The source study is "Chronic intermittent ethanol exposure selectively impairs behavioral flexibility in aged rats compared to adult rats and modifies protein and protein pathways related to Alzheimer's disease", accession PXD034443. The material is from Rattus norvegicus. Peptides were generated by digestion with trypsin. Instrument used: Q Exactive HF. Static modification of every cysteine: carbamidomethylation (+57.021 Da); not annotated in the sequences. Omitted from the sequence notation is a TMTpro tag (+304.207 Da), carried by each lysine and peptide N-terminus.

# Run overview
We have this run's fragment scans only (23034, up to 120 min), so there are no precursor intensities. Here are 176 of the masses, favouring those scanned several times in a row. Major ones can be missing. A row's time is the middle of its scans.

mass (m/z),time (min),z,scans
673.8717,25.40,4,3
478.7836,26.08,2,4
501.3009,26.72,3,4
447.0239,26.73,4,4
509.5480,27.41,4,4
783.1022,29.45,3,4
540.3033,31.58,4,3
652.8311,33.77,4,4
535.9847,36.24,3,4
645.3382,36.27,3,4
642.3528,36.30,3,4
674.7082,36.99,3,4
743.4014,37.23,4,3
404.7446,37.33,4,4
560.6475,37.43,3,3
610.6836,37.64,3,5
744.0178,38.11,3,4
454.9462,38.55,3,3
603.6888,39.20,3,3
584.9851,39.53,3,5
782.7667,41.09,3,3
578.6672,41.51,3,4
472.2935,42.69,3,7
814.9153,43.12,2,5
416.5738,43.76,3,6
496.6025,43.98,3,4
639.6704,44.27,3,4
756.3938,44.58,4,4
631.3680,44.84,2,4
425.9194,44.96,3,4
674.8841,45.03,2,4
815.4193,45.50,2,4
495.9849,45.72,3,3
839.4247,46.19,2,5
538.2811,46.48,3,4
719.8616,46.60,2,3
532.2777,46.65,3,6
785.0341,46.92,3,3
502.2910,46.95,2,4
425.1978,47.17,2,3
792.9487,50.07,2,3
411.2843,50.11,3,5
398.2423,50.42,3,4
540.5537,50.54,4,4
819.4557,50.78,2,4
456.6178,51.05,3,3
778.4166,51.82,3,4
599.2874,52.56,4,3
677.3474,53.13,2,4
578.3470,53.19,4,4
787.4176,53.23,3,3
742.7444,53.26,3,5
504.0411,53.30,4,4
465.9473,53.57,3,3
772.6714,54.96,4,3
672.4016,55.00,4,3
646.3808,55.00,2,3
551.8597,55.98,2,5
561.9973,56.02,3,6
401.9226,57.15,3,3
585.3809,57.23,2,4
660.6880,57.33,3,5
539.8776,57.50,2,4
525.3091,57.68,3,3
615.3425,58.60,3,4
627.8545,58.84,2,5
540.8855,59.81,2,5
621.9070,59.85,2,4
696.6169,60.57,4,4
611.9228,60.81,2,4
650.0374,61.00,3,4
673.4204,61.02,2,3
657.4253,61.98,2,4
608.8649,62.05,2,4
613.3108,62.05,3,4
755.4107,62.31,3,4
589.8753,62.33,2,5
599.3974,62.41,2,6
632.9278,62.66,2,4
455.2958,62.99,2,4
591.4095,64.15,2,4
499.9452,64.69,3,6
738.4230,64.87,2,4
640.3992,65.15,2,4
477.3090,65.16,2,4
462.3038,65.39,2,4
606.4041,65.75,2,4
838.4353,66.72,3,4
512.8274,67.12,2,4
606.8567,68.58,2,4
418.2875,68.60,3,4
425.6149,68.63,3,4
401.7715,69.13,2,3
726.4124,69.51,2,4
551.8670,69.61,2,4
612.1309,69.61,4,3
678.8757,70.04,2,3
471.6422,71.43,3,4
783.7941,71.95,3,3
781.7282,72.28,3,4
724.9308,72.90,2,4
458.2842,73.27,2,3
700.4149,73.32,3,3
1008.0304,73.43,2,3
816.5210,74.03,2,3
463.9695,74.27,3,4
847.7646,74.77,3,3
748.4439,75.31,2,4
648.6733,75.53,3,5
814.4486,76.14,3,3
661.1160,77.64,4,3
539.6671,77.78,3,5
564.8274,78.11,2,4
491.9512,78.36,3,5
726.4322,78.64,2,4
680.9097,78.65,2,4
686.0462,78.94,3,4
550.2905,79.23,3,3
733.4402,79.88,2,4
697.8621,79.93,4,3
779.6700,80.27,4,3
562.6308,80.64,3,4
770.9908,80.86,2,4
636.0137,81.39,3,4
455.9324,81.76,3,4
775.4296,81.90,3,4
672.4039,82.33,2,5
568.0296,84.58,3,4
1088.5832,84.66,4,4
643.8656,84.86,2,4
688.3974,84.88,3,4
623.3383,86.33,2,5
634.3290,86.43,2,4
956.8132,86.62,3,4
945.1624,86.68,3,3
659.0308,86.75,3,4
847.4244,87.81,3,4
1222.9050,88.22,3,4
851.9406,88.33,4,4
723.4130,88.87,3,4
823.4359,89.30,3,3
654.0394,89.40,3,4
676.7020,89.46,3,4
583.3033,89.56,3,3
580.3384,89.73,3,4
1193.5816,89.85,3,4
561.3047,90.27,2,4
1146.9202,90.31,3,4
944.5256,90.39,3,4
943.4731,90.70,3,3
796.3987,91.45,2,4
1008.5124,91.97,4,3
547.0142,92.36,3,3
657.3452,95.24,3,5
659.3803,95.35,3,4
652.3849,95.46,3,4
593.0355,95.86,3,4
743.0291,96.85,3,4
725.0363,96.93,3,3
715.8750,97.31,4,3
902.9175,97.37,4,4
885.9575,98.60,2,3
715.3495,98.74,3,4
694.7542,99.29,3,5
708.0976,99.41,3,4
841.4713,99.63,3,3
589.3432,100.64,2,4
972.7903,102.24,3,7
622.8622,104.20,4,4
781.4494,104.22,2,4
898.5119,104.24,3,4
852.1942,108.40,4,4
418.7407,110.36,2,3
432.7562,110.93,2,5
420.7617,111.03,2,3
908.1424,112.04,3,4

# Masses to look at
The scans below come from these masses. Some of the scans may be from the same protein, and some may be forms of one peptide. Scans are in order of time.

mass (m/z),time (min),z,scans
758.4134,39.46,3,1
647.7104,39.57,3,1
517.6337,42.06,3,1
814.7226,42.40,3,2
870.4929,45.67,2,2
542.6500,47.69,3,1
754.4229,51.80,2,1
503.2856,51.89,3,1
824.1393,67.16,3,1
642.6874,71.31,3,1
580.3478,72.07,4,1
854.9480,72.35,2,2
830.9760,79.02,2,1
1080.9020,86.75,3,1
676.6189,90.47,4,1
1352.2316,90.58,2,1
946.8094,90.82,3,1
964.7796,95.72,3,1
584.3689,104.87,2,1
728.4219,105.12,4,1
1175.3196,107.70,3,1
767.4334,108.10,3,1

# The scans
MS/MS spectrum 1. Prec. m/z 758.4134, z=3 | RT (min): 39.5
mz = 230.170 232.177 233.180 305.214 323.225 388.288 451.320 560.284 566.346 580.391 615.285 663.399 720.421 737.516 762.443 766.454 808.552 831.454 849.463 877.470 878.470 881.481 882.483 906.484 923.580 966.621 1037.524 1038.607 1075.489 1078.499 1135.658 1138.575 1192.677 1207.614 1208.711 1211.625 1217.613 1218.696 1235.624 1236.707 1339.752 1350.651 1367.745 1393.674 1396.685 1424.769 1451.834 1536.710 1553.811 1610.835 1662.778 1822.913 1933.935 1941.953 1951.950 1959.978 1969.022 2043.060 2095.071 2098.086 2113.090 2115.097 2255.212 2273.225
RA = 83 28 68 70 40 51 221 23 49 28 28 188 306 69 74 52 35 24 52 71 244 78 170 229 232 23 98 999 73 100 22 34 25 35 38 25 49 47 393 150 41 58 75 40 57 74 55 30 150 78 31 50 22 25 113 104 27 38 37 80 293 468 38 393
Annotation: y1 +K 451.32; y2 +D 566.35; y3 +P 663.40; y4 +G 720.42; y5 +E 849.46; y6 +G 906.48; y7 +M 1037.52; y8 +T 1138.58; y9 +P 1235.62; y10 +D 1350.65; y12 +AD 1536.71; b1 +K 737.52; b2 +A 808.55; b3 +D 923.58; b4 +D 1038.61; b5 +P 1135.66; b6 +T 1236.71; b7 +M 1367.75; b8 +G 1424.77; b9 +E 1553.81; b10 +G 1610.84; b12 +PD 1822.91; y5-18 831.45; y9-18 1217.61; b6-18 1218.70; a6 1208.71; a7 1339.75; precursor 2273.23; tag ion 305.21
Proposed peptides: {"KADDPTMGEGPDK": "99%"}

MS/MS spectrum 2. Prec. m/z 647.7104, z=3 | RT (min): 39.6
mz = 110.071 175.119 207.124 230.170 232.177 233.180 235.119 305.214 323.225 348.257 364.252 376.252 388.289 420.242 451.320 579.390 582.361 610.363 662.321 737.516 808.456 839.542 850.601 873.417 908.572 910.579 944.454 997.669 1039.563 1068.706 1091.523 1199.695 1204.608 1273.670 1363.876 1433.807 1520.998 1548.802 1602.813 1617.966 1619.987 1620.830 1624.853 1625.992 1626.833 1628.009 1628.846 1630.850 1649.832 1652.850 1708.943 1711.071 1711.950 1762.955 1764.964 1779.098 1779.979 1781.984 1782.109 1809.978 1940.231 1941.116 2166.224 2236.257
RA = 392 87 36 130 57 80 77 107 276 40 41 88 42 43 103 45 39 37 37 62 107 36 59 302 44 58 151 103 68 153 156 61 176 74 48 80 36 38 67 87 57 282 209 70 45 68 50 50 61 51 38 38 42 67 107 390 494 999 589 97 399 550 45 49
Annotation: y1 +R 175.12; y6 662.32; y8 +PN 873.42; y9 +A 944.45; y10 +F 1091.52; y11 +L 1204.61; b1 +K 737.52; b2 +L 850.60; b3 +F 997.67; b4 +A 1068.71; precursor 1941.12; tag ion 305.21
Proposed peptides: {"KLFAPNSQSGQR": "99%"}

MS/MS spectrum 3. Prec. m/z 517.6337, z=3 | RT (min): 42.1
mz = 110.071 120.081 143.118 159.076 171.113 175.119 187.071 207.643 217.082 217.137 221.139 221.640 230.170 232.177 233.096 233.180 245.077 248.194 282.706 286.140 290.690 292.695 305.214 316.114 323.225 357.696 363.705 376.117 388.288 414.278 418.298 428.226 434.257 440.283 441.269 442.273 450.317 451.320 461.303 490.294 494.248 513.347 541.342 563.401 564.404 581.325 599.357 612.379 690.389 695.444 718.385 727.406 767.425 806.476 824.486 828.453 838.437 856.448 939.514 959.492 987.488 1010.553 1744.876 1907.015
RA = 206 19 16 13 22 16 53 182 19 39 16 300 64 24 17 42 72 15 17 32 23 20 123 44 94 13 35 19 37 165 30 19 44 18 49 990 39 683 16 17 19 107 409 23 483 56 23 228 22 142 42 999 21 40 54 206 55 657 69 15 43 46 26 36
Annotation: y1 +K 451.32; y2 +L 564.40; y2(2+) 282.71; y3 +M 695.44; y4 +E 824.49; y5 +D 939.51; y6 +A 1010.55; b1 +H 442.27; b1(2+) 221.64; b2 +V 541.34; b3 +A 612.38; b4 +D 727.41; b5 +E 856.45; b6 +M 987.49; b6(2+) 494.25; y4-18 806.48; b5-18 838.44; a1 414.28; a2 513.35; a5 828.45; a6 959.49; int. VA-28 143.12; int. AD-28 159.08; int. VA 171.11; int. AD 187.07; int. DE-28 217.08; int. DE 245.08; int. VAD 286.14; int. ADE 316.11; int. DEM 376.12; Imm-H 110.07; tag ion 305.21
Proposed peptides: {"HVADEMLK": "99%"}

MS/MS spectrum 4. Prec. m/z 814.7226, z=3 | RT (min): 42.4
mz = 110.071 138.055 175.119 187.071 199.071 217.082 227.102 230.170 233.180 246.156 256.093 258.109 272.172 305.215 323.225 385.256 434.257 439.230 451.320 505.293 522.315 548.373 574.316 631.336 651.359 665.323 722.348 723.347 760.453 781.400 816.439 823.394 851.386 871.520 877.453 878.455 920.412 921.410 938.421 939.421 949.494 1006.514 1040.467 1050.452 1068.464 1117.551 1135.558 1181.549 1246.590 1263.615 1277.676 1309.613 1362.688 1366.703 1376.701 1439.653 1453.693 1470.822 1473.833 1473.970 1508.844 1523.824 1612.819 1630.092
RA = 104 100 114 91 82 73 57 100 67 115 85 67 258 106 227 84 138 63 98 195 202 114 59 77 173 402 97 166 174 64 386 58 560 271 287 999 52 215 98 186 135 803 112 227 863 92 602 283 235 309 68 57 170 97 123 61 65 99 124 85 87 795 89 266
Annotation: y1 +R 175.12; y2 +P 272.17; y3 +L 385.26; y4 +H 522.32; y5 +E 651.36; y7 +PE 877.45; y7(2+) 439.23; b1 +E 434.26; b2 +A 505.29; b3 +C 665.32; b4 +G 722.35; b5 +E 851.39; b6 +S 938.42; b6-18 920.41; a5 823.39; int. EGA 258.11; Imm-H 110.07; tag ion 305.22
Proposed peptides: {"EACGESELQEGAPEEHLPR": "99%"}

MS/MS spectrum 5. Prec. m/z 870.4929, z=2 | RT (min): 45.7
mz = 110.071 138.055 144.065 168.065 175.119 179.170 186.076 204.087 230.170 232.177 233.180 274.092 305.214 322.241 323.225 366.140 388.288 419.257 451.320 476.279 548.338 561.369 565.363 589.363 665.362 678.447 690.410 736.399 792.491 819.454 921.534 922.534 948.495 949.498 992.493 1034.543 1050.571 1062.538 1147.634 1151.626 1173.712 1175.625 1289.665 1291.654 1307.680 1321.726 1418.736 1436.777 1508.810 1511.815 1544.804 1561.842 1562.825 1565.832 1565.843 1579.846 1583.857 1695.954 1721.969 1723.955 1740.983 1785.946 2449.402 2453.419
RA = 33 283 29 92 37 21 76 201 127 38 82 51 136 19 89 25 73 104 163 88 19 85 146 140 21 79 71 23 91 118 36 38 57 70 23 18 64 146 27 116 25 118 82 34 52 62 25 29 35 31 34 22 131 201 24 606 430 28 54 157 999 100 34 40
Annotation: y1 +K 451.32; y2 +N 565.36; y3 +L 678.45; y4 +N 792.49; y5 +E 921.53; y6 +E 1050.57; y7 +T 1151.63; y9 +GI 1321.73; b1 +N 419.26; b2 +G 476.28; b3 +I 589.36; b4 +T 690.41; b5 +E 819.45; b6 +E 948.50; b7 +N 1062.54; b8 +L 1175.63; b9 +N 1289.67; y2-17 548.34; a3 561.37; a7 1034.54; a8 1147.63; tag ion 305.21; y5 13C 922.53
Proposed peptides: {"NGITEENLNK": "99%"}

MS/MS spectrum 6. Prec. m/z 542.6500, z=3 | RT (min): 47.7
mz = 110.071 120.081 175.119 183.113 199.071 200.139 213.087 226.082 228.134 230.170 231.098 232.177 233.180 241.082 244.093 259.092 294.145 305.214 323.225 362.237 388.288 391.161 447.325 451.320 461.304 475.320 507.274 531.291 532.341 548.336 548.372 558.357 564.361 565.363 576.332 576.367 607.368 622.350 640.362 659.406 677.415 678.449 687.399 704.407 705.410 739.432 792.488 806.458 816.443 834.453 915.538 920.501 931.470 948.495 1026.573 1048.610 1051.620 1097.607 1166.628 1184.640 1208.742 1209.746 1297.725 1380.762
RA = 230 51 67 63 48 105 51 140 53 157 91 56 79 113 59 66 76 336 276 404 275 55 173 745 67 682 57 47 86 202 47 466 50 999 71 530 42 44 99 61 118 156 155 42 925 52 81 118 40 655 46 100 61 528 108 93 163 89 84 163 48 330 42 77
Compared with scan 5, the neutral mass is about 114.04 Da lighter. Recurring here: that scan's y1, y2, y3 and y4. Moved by the same mass: scan 5's b2 to 362.24 (b1 here), b3 to 475.32 (b2 here), b4 to 576.37 (b3 here), b5 to 705.41 (b4 here), b6 to 834.45 (b5 here).
Annotation: y1 +K 451.32; y2 +N 565.36; y3 +L 678.45; y4 +N 792.49; b1 +G 362.24; b2 +I 475.32; b3 +T 576.37; b4 +E 705.41; b5 +E 834.45; b6 +N 948.50; y2-17 548.34; b3-18 558.36; b4-18 687.40; b5-18 816.44; b6-17 931.47; a2 447.33; a3 548.37; a4 677.42; a5 806.46; a6 920.50; int. NL-28 200.14; int. TE-18 213.09; int. EN-18 226.08; int. NL 228.13; int. TE 231.10; int. EE-18 241.08; int. EN 244.09; int. EE 259.09; tag ion 305.21
Proposed peptides: {"GITEENLNK": "99%"}

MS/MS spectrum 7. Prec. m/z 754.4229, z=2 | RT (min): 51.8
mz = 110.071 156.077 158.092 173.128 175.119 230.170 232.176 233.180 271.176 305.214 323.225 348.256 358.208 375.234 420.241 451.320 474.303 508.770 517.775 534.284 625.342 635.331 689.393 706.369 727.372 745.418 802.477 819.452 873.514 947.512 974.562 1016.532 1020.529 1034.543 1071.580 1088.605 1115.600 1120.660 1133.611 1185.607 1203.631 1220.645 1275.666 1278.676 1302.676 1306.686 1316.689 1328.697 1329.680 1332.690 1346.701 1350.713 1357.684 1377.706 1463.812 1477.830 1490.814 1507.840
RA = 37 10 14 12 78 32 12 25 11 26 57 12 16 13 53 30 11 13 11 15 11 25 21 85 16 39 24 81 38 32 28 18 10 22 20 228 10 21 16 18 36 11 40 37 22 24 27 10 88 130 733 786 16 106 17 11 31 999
Annotation: y1 +R 175.12; y3 +SL 375.23; y4 +V 474.30; y6 +QS 689.39; y7 +L 802.48; y8 +A 873.51; y9 +T 974.56; y10 +N 1088.61; b1 +N(+0.98) 420.24; b2 +N 534.28; b3 +T 635.33; b4 +A 706.37; b5 +L 819.45; b6 +Q 947.51; b7 +S 1034.54; b8 +V 1133.61; b9 +S 1220.65; y1-17 158.09; y2-17 271.18; y3-17 358.21; y10-17 1071.58; b7-18 1016.53; b8-18 1115.60; b10-17 1316.69; precursor-18(2+) 745.42; precursor 1507.84; tag ion 305.21
Proposed peptides: {"N(+0.98)NTALQSVSLR": "99%"}

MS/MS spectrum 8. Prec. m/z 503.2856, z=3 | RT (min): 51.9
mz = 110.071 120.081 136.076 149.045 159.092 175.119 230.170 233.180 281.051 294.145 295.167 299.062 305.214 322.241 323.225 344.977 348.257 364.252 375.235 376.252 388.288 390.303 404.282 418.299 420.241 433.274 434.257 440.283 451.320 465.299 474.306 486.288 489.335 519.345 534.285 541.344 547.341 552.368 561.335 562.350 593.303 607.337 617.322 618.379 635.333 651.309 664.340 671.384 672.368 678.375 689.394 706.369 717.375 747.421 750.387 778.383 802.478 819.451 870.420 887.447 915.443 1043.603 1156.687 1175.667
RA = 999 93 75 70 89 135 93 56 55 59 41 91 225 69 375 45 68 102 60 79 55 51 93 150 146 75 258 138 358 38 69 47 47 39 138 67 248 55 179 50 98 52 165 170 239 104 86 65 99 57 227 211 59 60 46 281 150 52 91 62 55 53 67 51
The same neutral mass as scan 7, in a different charge state and at about the same time. Shared peaks include that scan's b3, b4, b5, y1, y3, y4, y6 and y7.
Annotation: y1 +R 175.12; y3 +SL 375.24; y4 +V 474.31; y5 +S 561.34; y6 +Q 689.39; y7 +L 802.48; b1 +N(+0.98) 420.24; b2 +N 534.29; b3 +T 635.33; b4 +A 706.37; b5 +L 819.45; y6-18 671.38; y6-17 672.37; b3-18 617.32; a3 607.34; a4 678.38; tag ion 305.21
Proposed peptides: {"N(+0.98)NTALQSVSLR": "98%"}

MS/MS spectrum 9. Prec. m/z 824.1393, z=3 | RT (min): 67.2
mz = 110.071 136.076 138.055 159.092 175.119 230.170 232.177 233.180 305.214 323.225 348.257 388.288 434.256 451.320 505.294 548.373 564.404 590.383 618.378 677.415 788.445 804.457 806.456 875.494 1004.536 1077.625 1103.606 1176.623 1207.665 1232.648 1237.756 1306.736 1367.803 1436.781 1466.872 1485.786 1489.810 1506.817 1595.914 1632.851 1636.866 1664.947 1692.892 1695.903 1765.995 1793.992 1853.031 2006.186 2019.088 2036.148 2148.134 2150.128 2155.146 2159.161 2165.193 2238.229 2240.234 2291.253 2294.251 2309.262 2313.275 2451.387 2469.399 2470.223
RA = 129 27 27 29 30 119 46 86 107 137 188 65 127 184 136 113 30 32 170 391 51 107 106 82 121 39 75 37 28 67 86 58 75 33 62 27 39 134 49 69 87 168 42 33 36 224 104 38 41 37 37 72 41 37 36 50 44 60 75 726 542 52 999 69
Annotation: y1 +K 451.32; y3 +PE 677.42; y4 +E 806.46; y6 +EK 1367.80; y7 +V 1466.87; y8 +E 1595.91; y10 +WA 1853.03; b1 +E 434.26; b2 +A 505.29; b3 +I 618.38; b4 +W 804.46; b5 +A 875.49; b6 +E 1004.54; b7 +V 1103.61; b8 +E 1232.65; b9 +K 1664.95; b10 +E 1793.99; y4-18 788.45; a3 590.38; a10 1766.00; Imm-W 159.09; tag ion 305.21
Proposed peptides: {"EAIWAEVEKEPEK": "99%"}

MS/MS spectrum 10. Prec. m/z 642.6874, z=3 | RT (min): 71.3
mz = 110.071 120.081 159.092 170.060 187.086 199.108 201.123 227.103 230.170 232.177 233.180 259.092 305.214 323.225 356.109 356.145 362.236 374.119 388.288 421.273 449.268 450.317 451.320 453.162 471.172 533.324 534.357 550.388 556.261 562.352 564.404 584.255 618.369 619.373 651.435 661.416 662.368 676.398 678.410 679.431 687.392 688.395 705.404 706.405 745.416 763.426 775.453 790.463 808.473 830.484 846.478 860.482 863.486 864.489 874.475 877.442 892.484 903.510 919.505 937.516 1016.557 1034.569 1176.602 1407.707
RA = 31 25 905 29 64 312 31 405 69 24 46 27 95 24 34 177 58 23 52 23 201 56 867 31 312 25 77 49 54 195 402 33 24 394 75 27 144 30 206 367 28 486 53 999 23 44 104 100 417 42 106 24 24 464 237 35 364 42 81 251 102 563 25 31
Annotation: y1 +K 451.32; y2 +L 564.40; y3 +D 679.43; y4 +E 808.47; y5 +E 937.52; y6 +P 1034.57; b1 +G 362.24; b2 +S 449.27; b3 +I 562.35; b4 +G 619.37; b5 +S 706.41; b6 +W 892.48; y3-18 661.42; y4-18 790.46; y5-18 919.51; y6-18 1016.56; b5-18 688.40; b6-18 874.48; a2 421.27; a3 534.36; a5 678.41; a6 864.49; int. PE-28 199.11; int. SI 201.12; int. PE 227.10; int. EE 259.09; int. EED-18 356.11; int. PEE 356.15; int. EED 374.12; int. PEED 471.17; int. PEEDL 584.26; Imm-W 159.09; tag ion 305.21
Proposed peptides: {"GSIGSWPEEDLK": "99%"}
Further peaks fit a co-eluting peptide: LDELQASDVTVK, charge 3, m/z 642.71; its peaks: b2 533.32; y2 550.39; y3 651.44; b3 662.37; b4 775.45; b5 903.51; b8 1176.60

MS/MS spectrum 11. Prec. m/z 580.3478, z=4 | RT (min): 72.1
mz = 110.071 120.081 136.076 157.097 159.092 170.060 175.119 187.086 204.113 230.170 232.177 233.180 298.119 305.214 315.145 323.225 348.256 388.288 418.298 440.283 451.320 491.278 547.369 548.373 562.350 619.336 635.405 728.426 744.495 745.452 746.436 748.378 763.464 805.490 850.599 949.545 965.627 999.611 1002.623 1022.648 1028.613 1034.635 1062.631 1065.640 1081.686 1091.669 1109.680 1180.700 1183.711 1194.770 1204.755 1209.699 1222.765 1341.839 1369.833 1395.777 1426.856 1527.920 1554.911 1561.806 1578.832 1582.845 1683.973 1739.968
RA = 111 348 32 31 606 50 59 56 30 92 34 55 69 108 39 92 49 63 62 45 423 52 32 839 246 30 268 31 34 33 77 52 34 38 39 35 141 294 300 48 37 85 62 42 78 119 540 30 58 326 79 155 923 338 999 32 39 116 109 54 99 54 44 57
Annotation: y1 +K 451.32; y2 +P 548.37; y3 +S 635.41; y4 +Q 763.46; y5 +W 949.55; y7 +LF 1209.70; b1 +L 418.30; b2 +K 850.60; b3 +D 965.63; b4 +G 1022.65; b5 +S 1109.68; b6 +L 1222.77; b7 +F 1369.83; b9 +WQ 1683.97; y4-18 745.45; y4-17 746.44; b5-18 1091.67; b6-18 1204.76; a5 1081.69; a6 1194.77; a7 1341.84; int. WQ 315.15; Imm-F 120.08; Imm-W 159.09; tag ion 305.21
Proposed peptides: {"LKDGSLFWQSPK": "99%"}

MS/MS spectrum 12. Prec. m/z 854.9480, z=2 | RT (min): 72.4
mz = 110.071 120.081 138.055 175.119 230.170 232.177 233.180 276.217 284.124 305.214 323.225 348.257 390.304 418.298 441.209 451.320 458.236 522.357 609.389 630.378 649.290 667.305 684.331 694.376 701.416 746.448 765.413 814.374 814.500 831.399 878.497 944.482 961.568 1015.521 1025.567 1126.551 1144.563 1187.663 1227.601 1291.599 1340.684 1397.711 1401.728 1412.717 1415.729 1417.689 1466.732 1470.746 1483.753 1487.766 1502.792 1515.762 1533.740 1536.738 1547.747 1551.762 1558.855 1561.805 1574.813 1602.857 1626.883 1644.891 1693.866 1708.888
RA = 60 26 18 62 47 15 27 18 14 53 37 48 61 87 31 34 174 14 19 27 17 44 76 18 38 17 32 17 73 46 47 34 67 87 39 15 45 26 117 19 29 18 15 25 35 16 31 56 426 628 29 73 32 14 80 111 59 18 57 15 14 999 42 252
Annotation: y1 +R 175.12; y4 +GPE 458.24; y6 +PE 684.33; y7 +F 831.40; y8 +L 944.48; y9 +A 1015.52; y10 +E 1144.56; y11 +M(+15.99) 1291.60; b1 +L 418.30; b3 +M(+15.99)E 694.38; b4 +A 765.41; b5 +L 878.50; b6 +F 1025.57; y4-17 441.21; y6-17 667.31; y7-17 814.37; y10-18 1126.55; y11-64 1227.60; b3-64 630.38; b4-64 701.42; b5-64 814.50; b6-64 961.57; b8-64 1187.66; a1 390.30; precursor 1708.89; Imm-F 120.08; tag ion 305.21
Proposed peptides: {"LM(+15.99)EALFPEGPER": "99%"}

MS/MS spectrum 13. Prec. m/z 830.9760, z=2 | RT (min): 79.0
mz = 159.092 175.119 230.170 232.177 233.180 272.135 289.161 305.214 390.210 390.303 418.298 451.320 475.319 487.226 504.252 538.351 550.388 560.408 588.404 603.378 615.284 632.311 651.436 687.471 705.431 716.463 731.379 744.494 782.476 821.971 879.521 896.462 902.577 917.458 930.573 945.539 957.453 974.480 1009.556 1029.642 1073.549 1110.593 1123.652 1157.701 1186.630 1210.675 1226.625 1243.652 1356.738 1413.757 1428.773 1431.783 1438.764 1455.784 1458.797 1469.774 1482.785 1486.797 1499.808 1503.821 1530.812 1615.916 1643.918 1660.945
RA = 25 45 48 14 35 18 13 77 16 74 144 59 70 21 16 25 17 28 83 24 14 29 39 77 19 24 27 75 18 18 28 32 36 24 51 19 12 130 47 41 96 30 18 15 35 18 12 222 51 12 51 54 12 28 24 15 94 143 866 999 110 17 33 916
Annotation: y1 +R 175.12; y2 +N 289.16; y3 +T 390.21; y4 +N 504.25; y5 +Q 632.31; y6 +V 731.38; y7 +W 917.46; y8 +G 974.48; y9 +V 1073.55; y10 +L 1186.63; y11 +G 1243.65; b1 +L 418.30; b2 +G 475.32; b3 +L 588.40; b4 +V 687.47; b5 +G 744.49; b6 +W 930.57; b7 +V 1029.64; b8 +Q 1157.70; y2-17 272.14; y4-17 487.23; y5-17 615.28; y8-17 957.45; y11-17 1226.63; a1 390.30; a3 560.41; a6 902.58; precursor-18(2+) 821.97; precursor 1660.95; Imm-W 159.09; tag ion 305.21
Proposed peptides: {"LGLVGWVQNTNR": "99%"}
Further peaks fit a co-eluting peptide: IGQLYMISK, charge 2, m/z 831.00; its peaks: y1 451.32; y2 538.35; b3 603.38; y3 651.44; b4 716.46; y4 782.48; b5 879.52; y5 945.54; b7 1123.65; b8 1210.68

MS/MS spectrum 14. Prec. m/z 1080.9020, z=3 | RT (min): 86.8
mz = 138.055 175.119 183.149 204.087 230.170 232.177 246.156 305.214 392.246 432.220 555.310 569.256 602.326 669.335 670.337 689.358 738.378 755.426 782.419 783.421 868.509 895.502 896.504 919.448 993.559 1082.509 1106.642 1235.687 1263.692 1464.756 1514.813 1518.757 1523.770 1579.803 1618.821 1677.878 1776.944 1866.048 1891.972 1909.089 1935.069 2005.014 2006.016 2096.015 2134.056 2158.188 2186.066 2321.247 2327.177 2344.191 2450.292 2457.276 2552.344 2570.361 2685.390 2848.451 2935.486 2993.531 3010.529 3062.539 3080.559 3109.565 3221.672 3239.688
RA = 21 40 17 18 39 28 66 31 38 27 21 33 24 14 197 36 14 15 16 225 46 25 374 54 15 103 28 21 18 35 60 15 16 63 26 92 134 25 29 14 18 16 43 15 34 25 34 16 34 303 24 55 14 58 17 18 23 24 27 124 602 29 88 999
Annotation: y1 +R 175.12; y2 +A 246.16; y4 +GE 432.22; y6 +GI 602.33; y7 +S 689.36; y9 +ET 919.45; y10 +Y 1082.51; y11 +K 1514.81; y12 +Y 1677.88; y13 +V 1776.94; y14 +D 1891.97; y15 +N 2006.02; b1 +S 392.25; b2 +Y 555.31; b3 +D 670.34; b4 +L 783.42; b5 +L 896.50; b6 +P 993.56; b7 +I 1106.64; b8 +E 1235.69; b10 +ND 1464.76; b16 2552.34; y18-18 2327.18; a4 755.43; a5 868.51; int. PIEND 569.26; tag ion 305.21
Proposed peptides: {"SYDLLPIENDVYKYETSGIGEAR": "99%"}

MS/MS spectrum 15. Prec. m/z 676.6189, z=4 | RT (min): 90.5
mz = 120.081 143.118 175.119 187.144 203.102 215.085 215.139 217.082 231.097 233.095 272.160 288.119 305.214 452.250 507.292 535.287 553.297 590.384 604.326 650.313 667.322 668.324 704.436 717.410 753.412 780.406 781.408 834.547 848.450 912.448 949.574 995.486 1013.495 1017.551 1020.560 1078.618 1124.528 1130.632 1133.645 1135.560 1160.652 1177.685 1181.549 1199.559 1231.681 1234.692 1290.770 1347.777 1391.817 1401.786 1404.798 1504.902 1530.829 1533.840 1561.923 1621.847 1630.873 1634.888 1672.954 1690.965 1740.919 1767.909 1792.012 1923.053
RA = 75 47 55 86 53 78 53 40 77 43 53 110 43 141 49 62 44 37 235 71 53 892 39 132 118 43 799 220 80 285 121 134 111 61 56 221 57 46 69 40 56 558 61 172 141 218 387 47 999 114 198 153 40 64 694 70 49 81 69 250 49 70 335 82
Annotation: y1 +R 175.12; y4 +INK 834.55; y5 +D 949.57; y6 +E 1078.62; y7 +V 1177.69; y8 +I 1290.77; y9 +T 1391.82; y10 +I 1504.90; y11 +G 1561.92; y12 +E 1690.97; y13 +T 1792.01; y14 +M 1923.05; b1 +M(+15.99) 452.25; b2 +T 553.30; b3 +D 668.32; b4 +I 781.41; b5 +M 912.45; b6 +T 1013.50; b8 +EG 1199.56; y3-17 704.44; y7-17 1160.65; y12-18 1672.95; b2-18 535.29; b3-64 604.33; b3-18 650.31; b4-64 717.41; b5-64 848.45; b6-18 995.49; b7-18 1124.53; b8-64 1135.56; b8-18 1181.55; a4 753.41; int. IT-28 187.14; int. TE-28 203.10; int. MT-18 215.09; int. IT 215.14; int. TD 217.08; int. TE 231.10; int. MT 233.10; int. GIT 272.16; int. TEG 288.12; tag ion 305.21
Proposed peptides: {"M(+15.99)TDIMTEGITIVEDINKR": "99%"}

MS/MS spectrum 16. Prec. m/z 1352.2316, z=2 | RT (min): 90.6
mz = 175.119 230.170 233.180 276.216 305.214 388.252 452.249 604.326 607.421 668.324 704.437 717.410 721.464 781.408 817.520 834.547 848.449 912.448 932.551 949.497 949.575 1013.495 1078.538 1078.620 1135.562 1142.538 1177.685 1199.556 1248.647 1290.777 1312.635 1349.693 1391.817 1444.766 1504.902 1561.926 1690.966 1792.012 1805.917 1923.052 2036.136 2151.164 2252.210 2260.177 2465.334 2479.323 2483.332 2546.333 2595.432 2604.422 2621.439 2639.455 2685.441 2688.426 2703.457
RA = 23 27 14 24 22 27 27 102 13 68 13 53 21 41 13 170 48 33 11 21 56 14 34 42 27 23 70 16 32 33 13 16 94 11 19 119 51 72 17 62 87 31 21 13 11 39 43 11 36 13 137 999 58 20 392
The same neutral mass as scan 15, in a different charge state and at about the same time. Recurring here: that scan's y7, y8, y9, y10, y11, y12, y13 and y14.
Annotation: y1 +R 175.12; y2 +K 607.42; y3 +N 721.46; y4 +I 834.55; y5 +D 949.58; y6 +E 1078.62; y7 +V 1177.69; y8 +I 1290.78; y9 +T 1391.82; y10 +I 1504.90; y11 +G 1561.93; y12 +E 1690.97; y13 +T 1792.01; y14 +M 1923.05; y15 +I 2036.14; y16 +D 2151.16; y17 +T 2252.21; b1 +M(+15.99) 452.25; b3 +TD 668.32; b4 +I 781.41; b5 +M 912.45; b6 +T 1013.50; b7 +E 1142.54; b8 +G 1199.56; b9 +I 1312.64; y3-17 704.44; y4-17 817.52; y5-17 932.55; b3-64 604.33; b4-64 717.41; b5-64 848.45; b6-64 949.50; b7-64 1078.54; b8-64 1135.56; b9-64 1248.65; b10-64 1349.69; b14-64 1805.92; b17-64 2465.33; precursor 2703.46; tag ion 305.21
Proposed peptides: {"M(+15.99)TDIMTEGITIVEDINKR": "99%"}

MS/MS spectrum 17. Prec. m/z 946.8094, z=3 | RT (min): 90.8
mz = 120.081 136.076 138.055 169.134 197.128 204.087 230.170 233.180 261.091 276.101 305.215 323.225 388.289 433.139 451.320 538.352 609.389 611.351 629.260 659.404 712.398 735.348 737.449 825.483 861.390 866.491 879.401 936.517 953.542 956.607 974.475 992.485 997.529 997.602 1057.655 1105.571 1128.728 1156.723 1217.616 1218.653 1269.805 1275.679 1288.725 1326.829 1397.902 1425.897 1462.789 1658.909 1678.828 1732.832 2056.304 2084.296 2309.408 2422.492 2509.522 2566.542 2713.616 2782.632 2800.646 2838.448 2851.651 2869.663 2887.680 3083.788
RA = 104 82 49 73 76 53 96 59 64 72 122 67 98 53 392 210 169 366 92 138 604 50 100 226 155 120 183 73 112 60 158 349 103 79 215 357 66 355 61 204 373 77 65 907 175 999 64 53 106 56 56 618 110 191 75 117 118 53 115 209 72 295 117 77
Annotation: y1 +K 451.32; y2 +S 538.35; y3 +A 609.39; y4 +Q 737.45; y5 +E 866.49; y6 +M 997.53; y8 +GY 1217.62; b4 735.35; b6 +GS 879.40; b7 +L 992.49; b8 +L 1105.57; b9 +L 1218.65; b10 +G 1275.68; b14 1678.83; b6-18 861.39; b7-18 974.48; int. GSM 276.10; Imm-Y 136.08; tag ion 305.22
Proposed peptides: {"DEGEGSLLLGSMQGYMEQASK": "99%"}

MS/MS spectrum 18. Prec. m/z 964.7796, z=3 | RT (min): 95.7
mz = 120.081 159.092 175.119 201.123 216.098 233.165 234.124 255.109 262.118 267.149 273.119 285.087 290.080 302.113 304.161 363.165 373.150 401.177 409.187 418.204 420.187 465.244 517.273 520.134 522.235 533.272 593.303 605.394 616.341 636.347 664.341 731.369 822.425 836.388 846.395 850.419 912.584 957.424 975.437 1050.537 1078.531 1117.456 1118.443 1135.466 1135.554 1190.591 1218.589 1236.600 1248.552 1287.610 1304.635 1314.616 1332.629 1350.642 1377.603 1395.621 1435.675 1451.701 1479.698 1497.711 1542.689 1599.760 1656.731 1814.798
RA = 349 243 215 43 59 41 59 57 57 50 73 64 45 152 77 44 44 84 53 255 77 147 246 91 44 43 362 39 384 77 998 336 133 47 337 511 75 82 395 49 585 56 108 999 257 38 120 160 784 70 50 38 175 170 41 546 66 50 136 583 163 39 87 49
Annotation: y1 +R 175.12; y2 +E 304.16; y3 +N 418.20; y4 +V 517.27; y5 +V 616.34; y6 +D 731.37; y7 +D 846.40; y8 +E 975.44; y9 +C 1135.47; y10 +L 1248.55; y11 +F 1395.62; y12 +F 1542.69; y13 +N 1656.73; y15 +GT 1814.80; b1 +C 465.24; b2 +Q 593.30; b3 +A 664.34; b4 +W 850.42; b6 +DL 1078.53; b7 +G 1135.55; b8 +T 1236.60; b9 +N 1350.64; b10 +F 1497.71; y3-17 401.18; y8-18 957.42; y9-18 1117.46; y9-17 1118.44; y11-18 1377.60; b8-18 1218.59; b9-18 1332.63; b10-18 1479.70; a3 636.35; a4 822.43; a6 1050.54; int. TN 216.10; int. NF-28 234.12; int. GTN-18 255.11; int. NF 262.12; int. GTN 273.12; int. CE 290.08; int. WD 302.11; int. TNF 363.17; int. AWD 373.15; int. NFF 409.19; int. GTNF 420.19; int. CEDD 520.13; Imm-F 120.08; Imm-W 159.09
Proposed peptides: {"CQAWDLGTNFFLCEDDVVNER": "99%"}

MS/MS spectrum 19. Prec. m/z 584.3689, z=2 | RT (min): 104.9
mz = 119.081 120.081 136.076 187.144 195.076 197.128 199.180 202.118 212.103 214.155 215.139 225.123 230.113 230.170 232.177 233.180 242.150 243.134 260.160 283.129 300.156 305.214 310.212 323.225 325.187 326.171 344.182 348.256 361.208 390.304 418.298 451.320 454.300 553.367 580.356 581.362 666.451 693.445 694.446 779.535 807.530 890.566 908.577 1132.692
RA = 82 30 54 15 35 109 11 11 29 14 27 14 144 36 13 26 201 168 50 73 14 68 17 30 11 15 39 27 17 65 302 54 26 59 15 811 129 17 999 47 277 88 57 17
Annotation: y2 +QL 260.16; y3 +T 361.21; b1 +L 418.30; b2 +Y 581.36; b3 +L 694.45; b4 +L 807.53; b5 +T 908.58; y2-18 242.15; y2-17 243.13; y3-17 344.18; b5-18 890.57; a1 390.30; a2 553.37; a3 666.45; a4 779.54; int. LT-28 187.14; int. LT-18 197.13; int. TQ-28 202.12; int. TQ-18 212.10; int. LT 215.14; int. TQ 230.11; Imm-Y 136.08; tag ion 305.21
Proposed peptides: {"LYLLTQL": "80%", "IYILTQL": "15%"}

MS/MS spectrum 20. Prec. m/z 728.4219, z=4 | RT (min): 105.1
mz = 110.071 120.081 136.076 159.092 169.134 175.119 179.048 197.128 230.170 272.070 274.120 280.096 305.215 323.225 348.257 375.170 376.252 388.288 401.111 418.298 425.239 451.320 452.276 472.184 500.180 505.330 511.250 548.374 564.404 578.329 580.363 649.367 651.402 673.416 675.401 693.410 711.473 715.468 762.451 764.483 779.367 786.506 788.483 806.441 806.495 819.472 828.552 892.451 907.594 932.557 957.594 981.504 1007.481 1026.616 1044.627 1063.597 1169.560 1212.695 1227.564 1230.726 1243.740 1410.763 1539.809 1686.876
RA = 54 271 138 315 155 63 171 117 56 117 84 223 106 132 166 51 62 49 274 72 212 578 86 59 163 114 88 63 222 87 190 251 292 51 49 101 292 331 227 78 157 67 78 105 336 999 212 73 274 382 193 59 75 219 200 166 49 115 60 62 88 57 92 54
Annotation: y1 +K 451.32; y2 +L 564.40; y3 +F 711.47; y5 +PV 907.59; b2 +VT 505.33; b4 +PL 715.47; b5 +L 828.55; b6 +E 957.59; b7 +S 1044.63; b7-18 1026.62; b8-18 1212.70; int. VAGM(+15.99) 375.17; Imm-F 120.08; Imm-W 159.09; tag ion 305.22
Proposed peptides: {"VTPLLESWALSQVAGM(+15.99)PVFLK": "99%"}

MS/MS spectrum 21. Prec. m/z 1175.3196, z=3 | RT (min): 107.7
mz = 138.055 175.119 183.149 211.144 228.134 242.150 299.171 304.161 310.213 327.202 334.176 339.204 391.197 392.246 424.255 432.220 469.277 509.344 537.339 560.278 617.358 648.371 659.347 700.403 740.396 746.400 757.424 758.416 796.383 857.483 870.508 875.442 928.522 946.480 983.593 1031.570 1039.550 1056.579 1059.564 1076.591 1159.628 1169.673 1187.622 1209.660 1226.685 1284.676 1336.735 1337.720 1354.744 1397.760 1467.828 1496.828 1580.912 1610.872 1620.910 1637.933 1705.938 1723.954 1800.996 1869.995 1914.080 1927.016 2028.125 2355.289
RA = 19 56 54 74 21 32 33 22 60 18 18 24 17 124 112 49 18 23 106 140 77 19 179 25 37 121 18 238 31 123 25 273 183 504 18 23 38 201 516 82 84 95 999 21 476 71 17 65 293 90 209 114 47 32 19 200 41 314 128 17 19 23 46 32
Annotation: y1 +R 175.12; y2 +E 304.16; y3 +Q 432.22; y4 +Q 560.28; y5 +V 659.35; y6 +V 758.42; y7 +V 857.48; y8 +A 928.52; y9 +Q 1056.58; y10 +L 1169.67; y11 +G 1226.69; y12 +Q 1354.74; y13 +L 1467.83; y14 +L 1580.91; y15 +G 1637.93; y16 +Y 1801.00; y17 +L 1914.08; y18 +N 2028.13; b1 +S 392.25; b3 +PQ 617.36; b4 +E 746.40; b5 +E 875.44; b6 +A 946.48; b7 +L 1059.56; b8 +Q 1187.62; b9 +P 1284.68; b10 +L 1397.76; b11 +V 1496.83; b12 +N 1610.87; b13 +L 1723.95; b19 2355.29; y9-17 1039.55; y11-17 1209.66; y12-18 1336.74; y12-17 1337.72; y15-17 1620.91; b13-18 1705.94; b14-17 1870.00; b15-17 1927.02; a7 1031.57; a8 1159.63; int. PL-28 183.15; int. PL 211.14; int. NL 228.13; int. LQ 242.15; int. LQG 299.17; int. PLV 310.21; int. LVN 327.20; int. LYG 334.18; int. LQP 339.20; int. NLY 391.20; int. PLVN 424.26; int. PLVNL 537.34; int. PLVNLY 700.40
Proposed peptides: {"SPQEEALQPLVNLYGLLQGLQAVVVQQER": "99%"}

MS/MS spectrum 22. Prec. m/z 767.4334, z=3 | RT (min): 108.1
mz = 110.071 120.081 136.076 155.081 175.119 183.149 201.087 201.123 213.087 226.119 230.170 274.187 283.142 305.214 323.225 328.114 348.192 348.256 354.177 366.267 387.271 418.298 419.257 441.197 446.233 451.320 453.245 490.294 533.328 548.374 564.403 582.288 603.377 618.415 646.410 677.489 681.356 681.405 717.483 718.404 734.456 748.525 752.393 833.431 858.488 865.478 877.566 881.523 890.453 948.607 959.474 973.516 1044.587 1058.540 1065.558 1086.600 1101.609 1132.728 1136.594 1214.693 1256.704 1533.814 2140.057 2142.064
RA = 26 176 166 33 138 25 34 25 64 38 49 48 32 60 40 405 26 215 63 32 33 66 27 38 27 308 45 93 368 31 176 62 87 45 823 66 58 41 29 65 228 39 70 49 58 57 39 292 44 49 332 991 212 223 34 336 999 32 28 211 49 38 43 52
Annotation: y1 +R 175.12; y2 +V 274.19; y3 +L 387.27; y6 +SLF 734.46; y7 +F 881.52; y8 +Y 1044.59; y9 +G 1101.61; y10 +I 1214.69; b1 +L 418.30; b2 +D 533.33; b3 +L 646.41; b5 +PD 858.49; b6 +D 973.52; b7 +L 1086.60; b9 +IG 1256.70; a3 618.42; int. SL 201.12; int. PD 213.09; int. PDD 328.11; int. FSL 348.19; int. DLPD 441.20; Imm-F 120.08; Imm-Y 136.08; tag ion 305.21
Proposed peptides: {"LDLPDDLIGYFSLFLVR": "99%"}

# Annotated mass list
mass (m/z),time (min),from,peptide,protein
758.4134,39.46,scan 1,KADDPTMGEGPDK,Stxbp1
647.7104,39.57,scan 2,KLFAPNSQSGQR,Ocrl
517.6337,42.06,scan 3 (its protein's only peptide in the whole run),HVADEMLK,Adcy3 (rests on one peptide)
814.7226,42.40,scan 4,EACGESELQEGAPEEHLPR,Dop1b
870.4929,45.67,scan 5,NGITEENLNK,Stxbp1
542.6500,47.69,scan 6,GITEENLNK,Stxbp1
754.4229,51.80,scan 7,N(+0.98)NTALQSVSLR,Arhgef2
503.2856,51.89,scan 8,N(+0.98)NTALQSVSLR,Arhgef2
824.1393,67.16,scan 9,EAIWAEVEKEPEK,Dop1b
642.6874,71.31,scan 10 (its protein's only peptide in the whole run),GSIGSWPEEDLK,Mvk (rests on one peptide)
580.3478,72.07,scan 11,LKDGSLFWQSPK,Uba6
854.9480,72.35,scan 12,LM(+15.99)EALFPEGPER,Arhgef2
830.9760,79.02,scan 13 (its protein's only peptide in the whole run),LGLVGWVQNTNR,Acyp1 (rests on one peptide)
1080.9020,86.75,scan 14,SYDLLPIENDVYKYETSGIGEAR,Stxbp1
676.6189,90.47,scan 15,M(+15.99)TDIMTEGITIVEDINKR,Stxbp1
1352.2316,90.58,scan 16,M(+15.99)TDIMTEGITIVEDINKR,Stxbp1
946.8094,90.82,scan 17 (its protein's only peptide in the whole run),DEGEGSLLLGSMQGYMEQASK,Apoc3 (rests on one peptide)
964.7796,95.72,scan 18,CQAWDLGTNFFLCEDDVVNER,Uba6
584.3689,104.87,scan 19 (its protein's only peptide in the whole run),LYLLTQL (I or L uncertain),Tcaf1 (rests on one peptide)
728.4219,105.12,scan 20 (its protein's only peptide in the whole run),VTPLLESWALSQVAGM(+15.99)PVFLK,Sdsl (rests on one peptide)
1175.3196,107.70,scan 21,SPQEEALQPLVNLYGLLQGLQAVVVQQER,Arhgef2
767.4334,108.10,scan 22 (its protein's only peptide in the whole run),LDLPDDLIGYFSLFLVR,Snx17 (rests on one peptide)

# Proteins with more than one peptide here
- Scans 1, 5, 6, 14, 15 and 16: 5 peptides of Syntaxin-binding protein 1 (Stxbp1, P61765). These scans cover residues 47-64, 213-225, 253-275 and 416-425 of its 594 residues.
- Scans 4 and 9: 2 peptides of DOP1 leucine zipper like protein B (Dop1b, A0ABK0LFK5). These scans cover residues 1035-1053 and 1062-1074 of its 2306 residues.
- Scans 7, 8, 12 and 21: 3 peptides of Rho guanine nucleotide exchange factor 2 (Arhgef2, Q5FVC2). These scans cover residues 101-111 and 732-772 of its 985 residues.
- Scans 11 and 18: 2 peptides of Ubiquitin-like modifier activating enzyme 6 (Uba6, A0ABK0LTY5). These scans cover residues 360-380 and 992-1003 of its 1317 residues.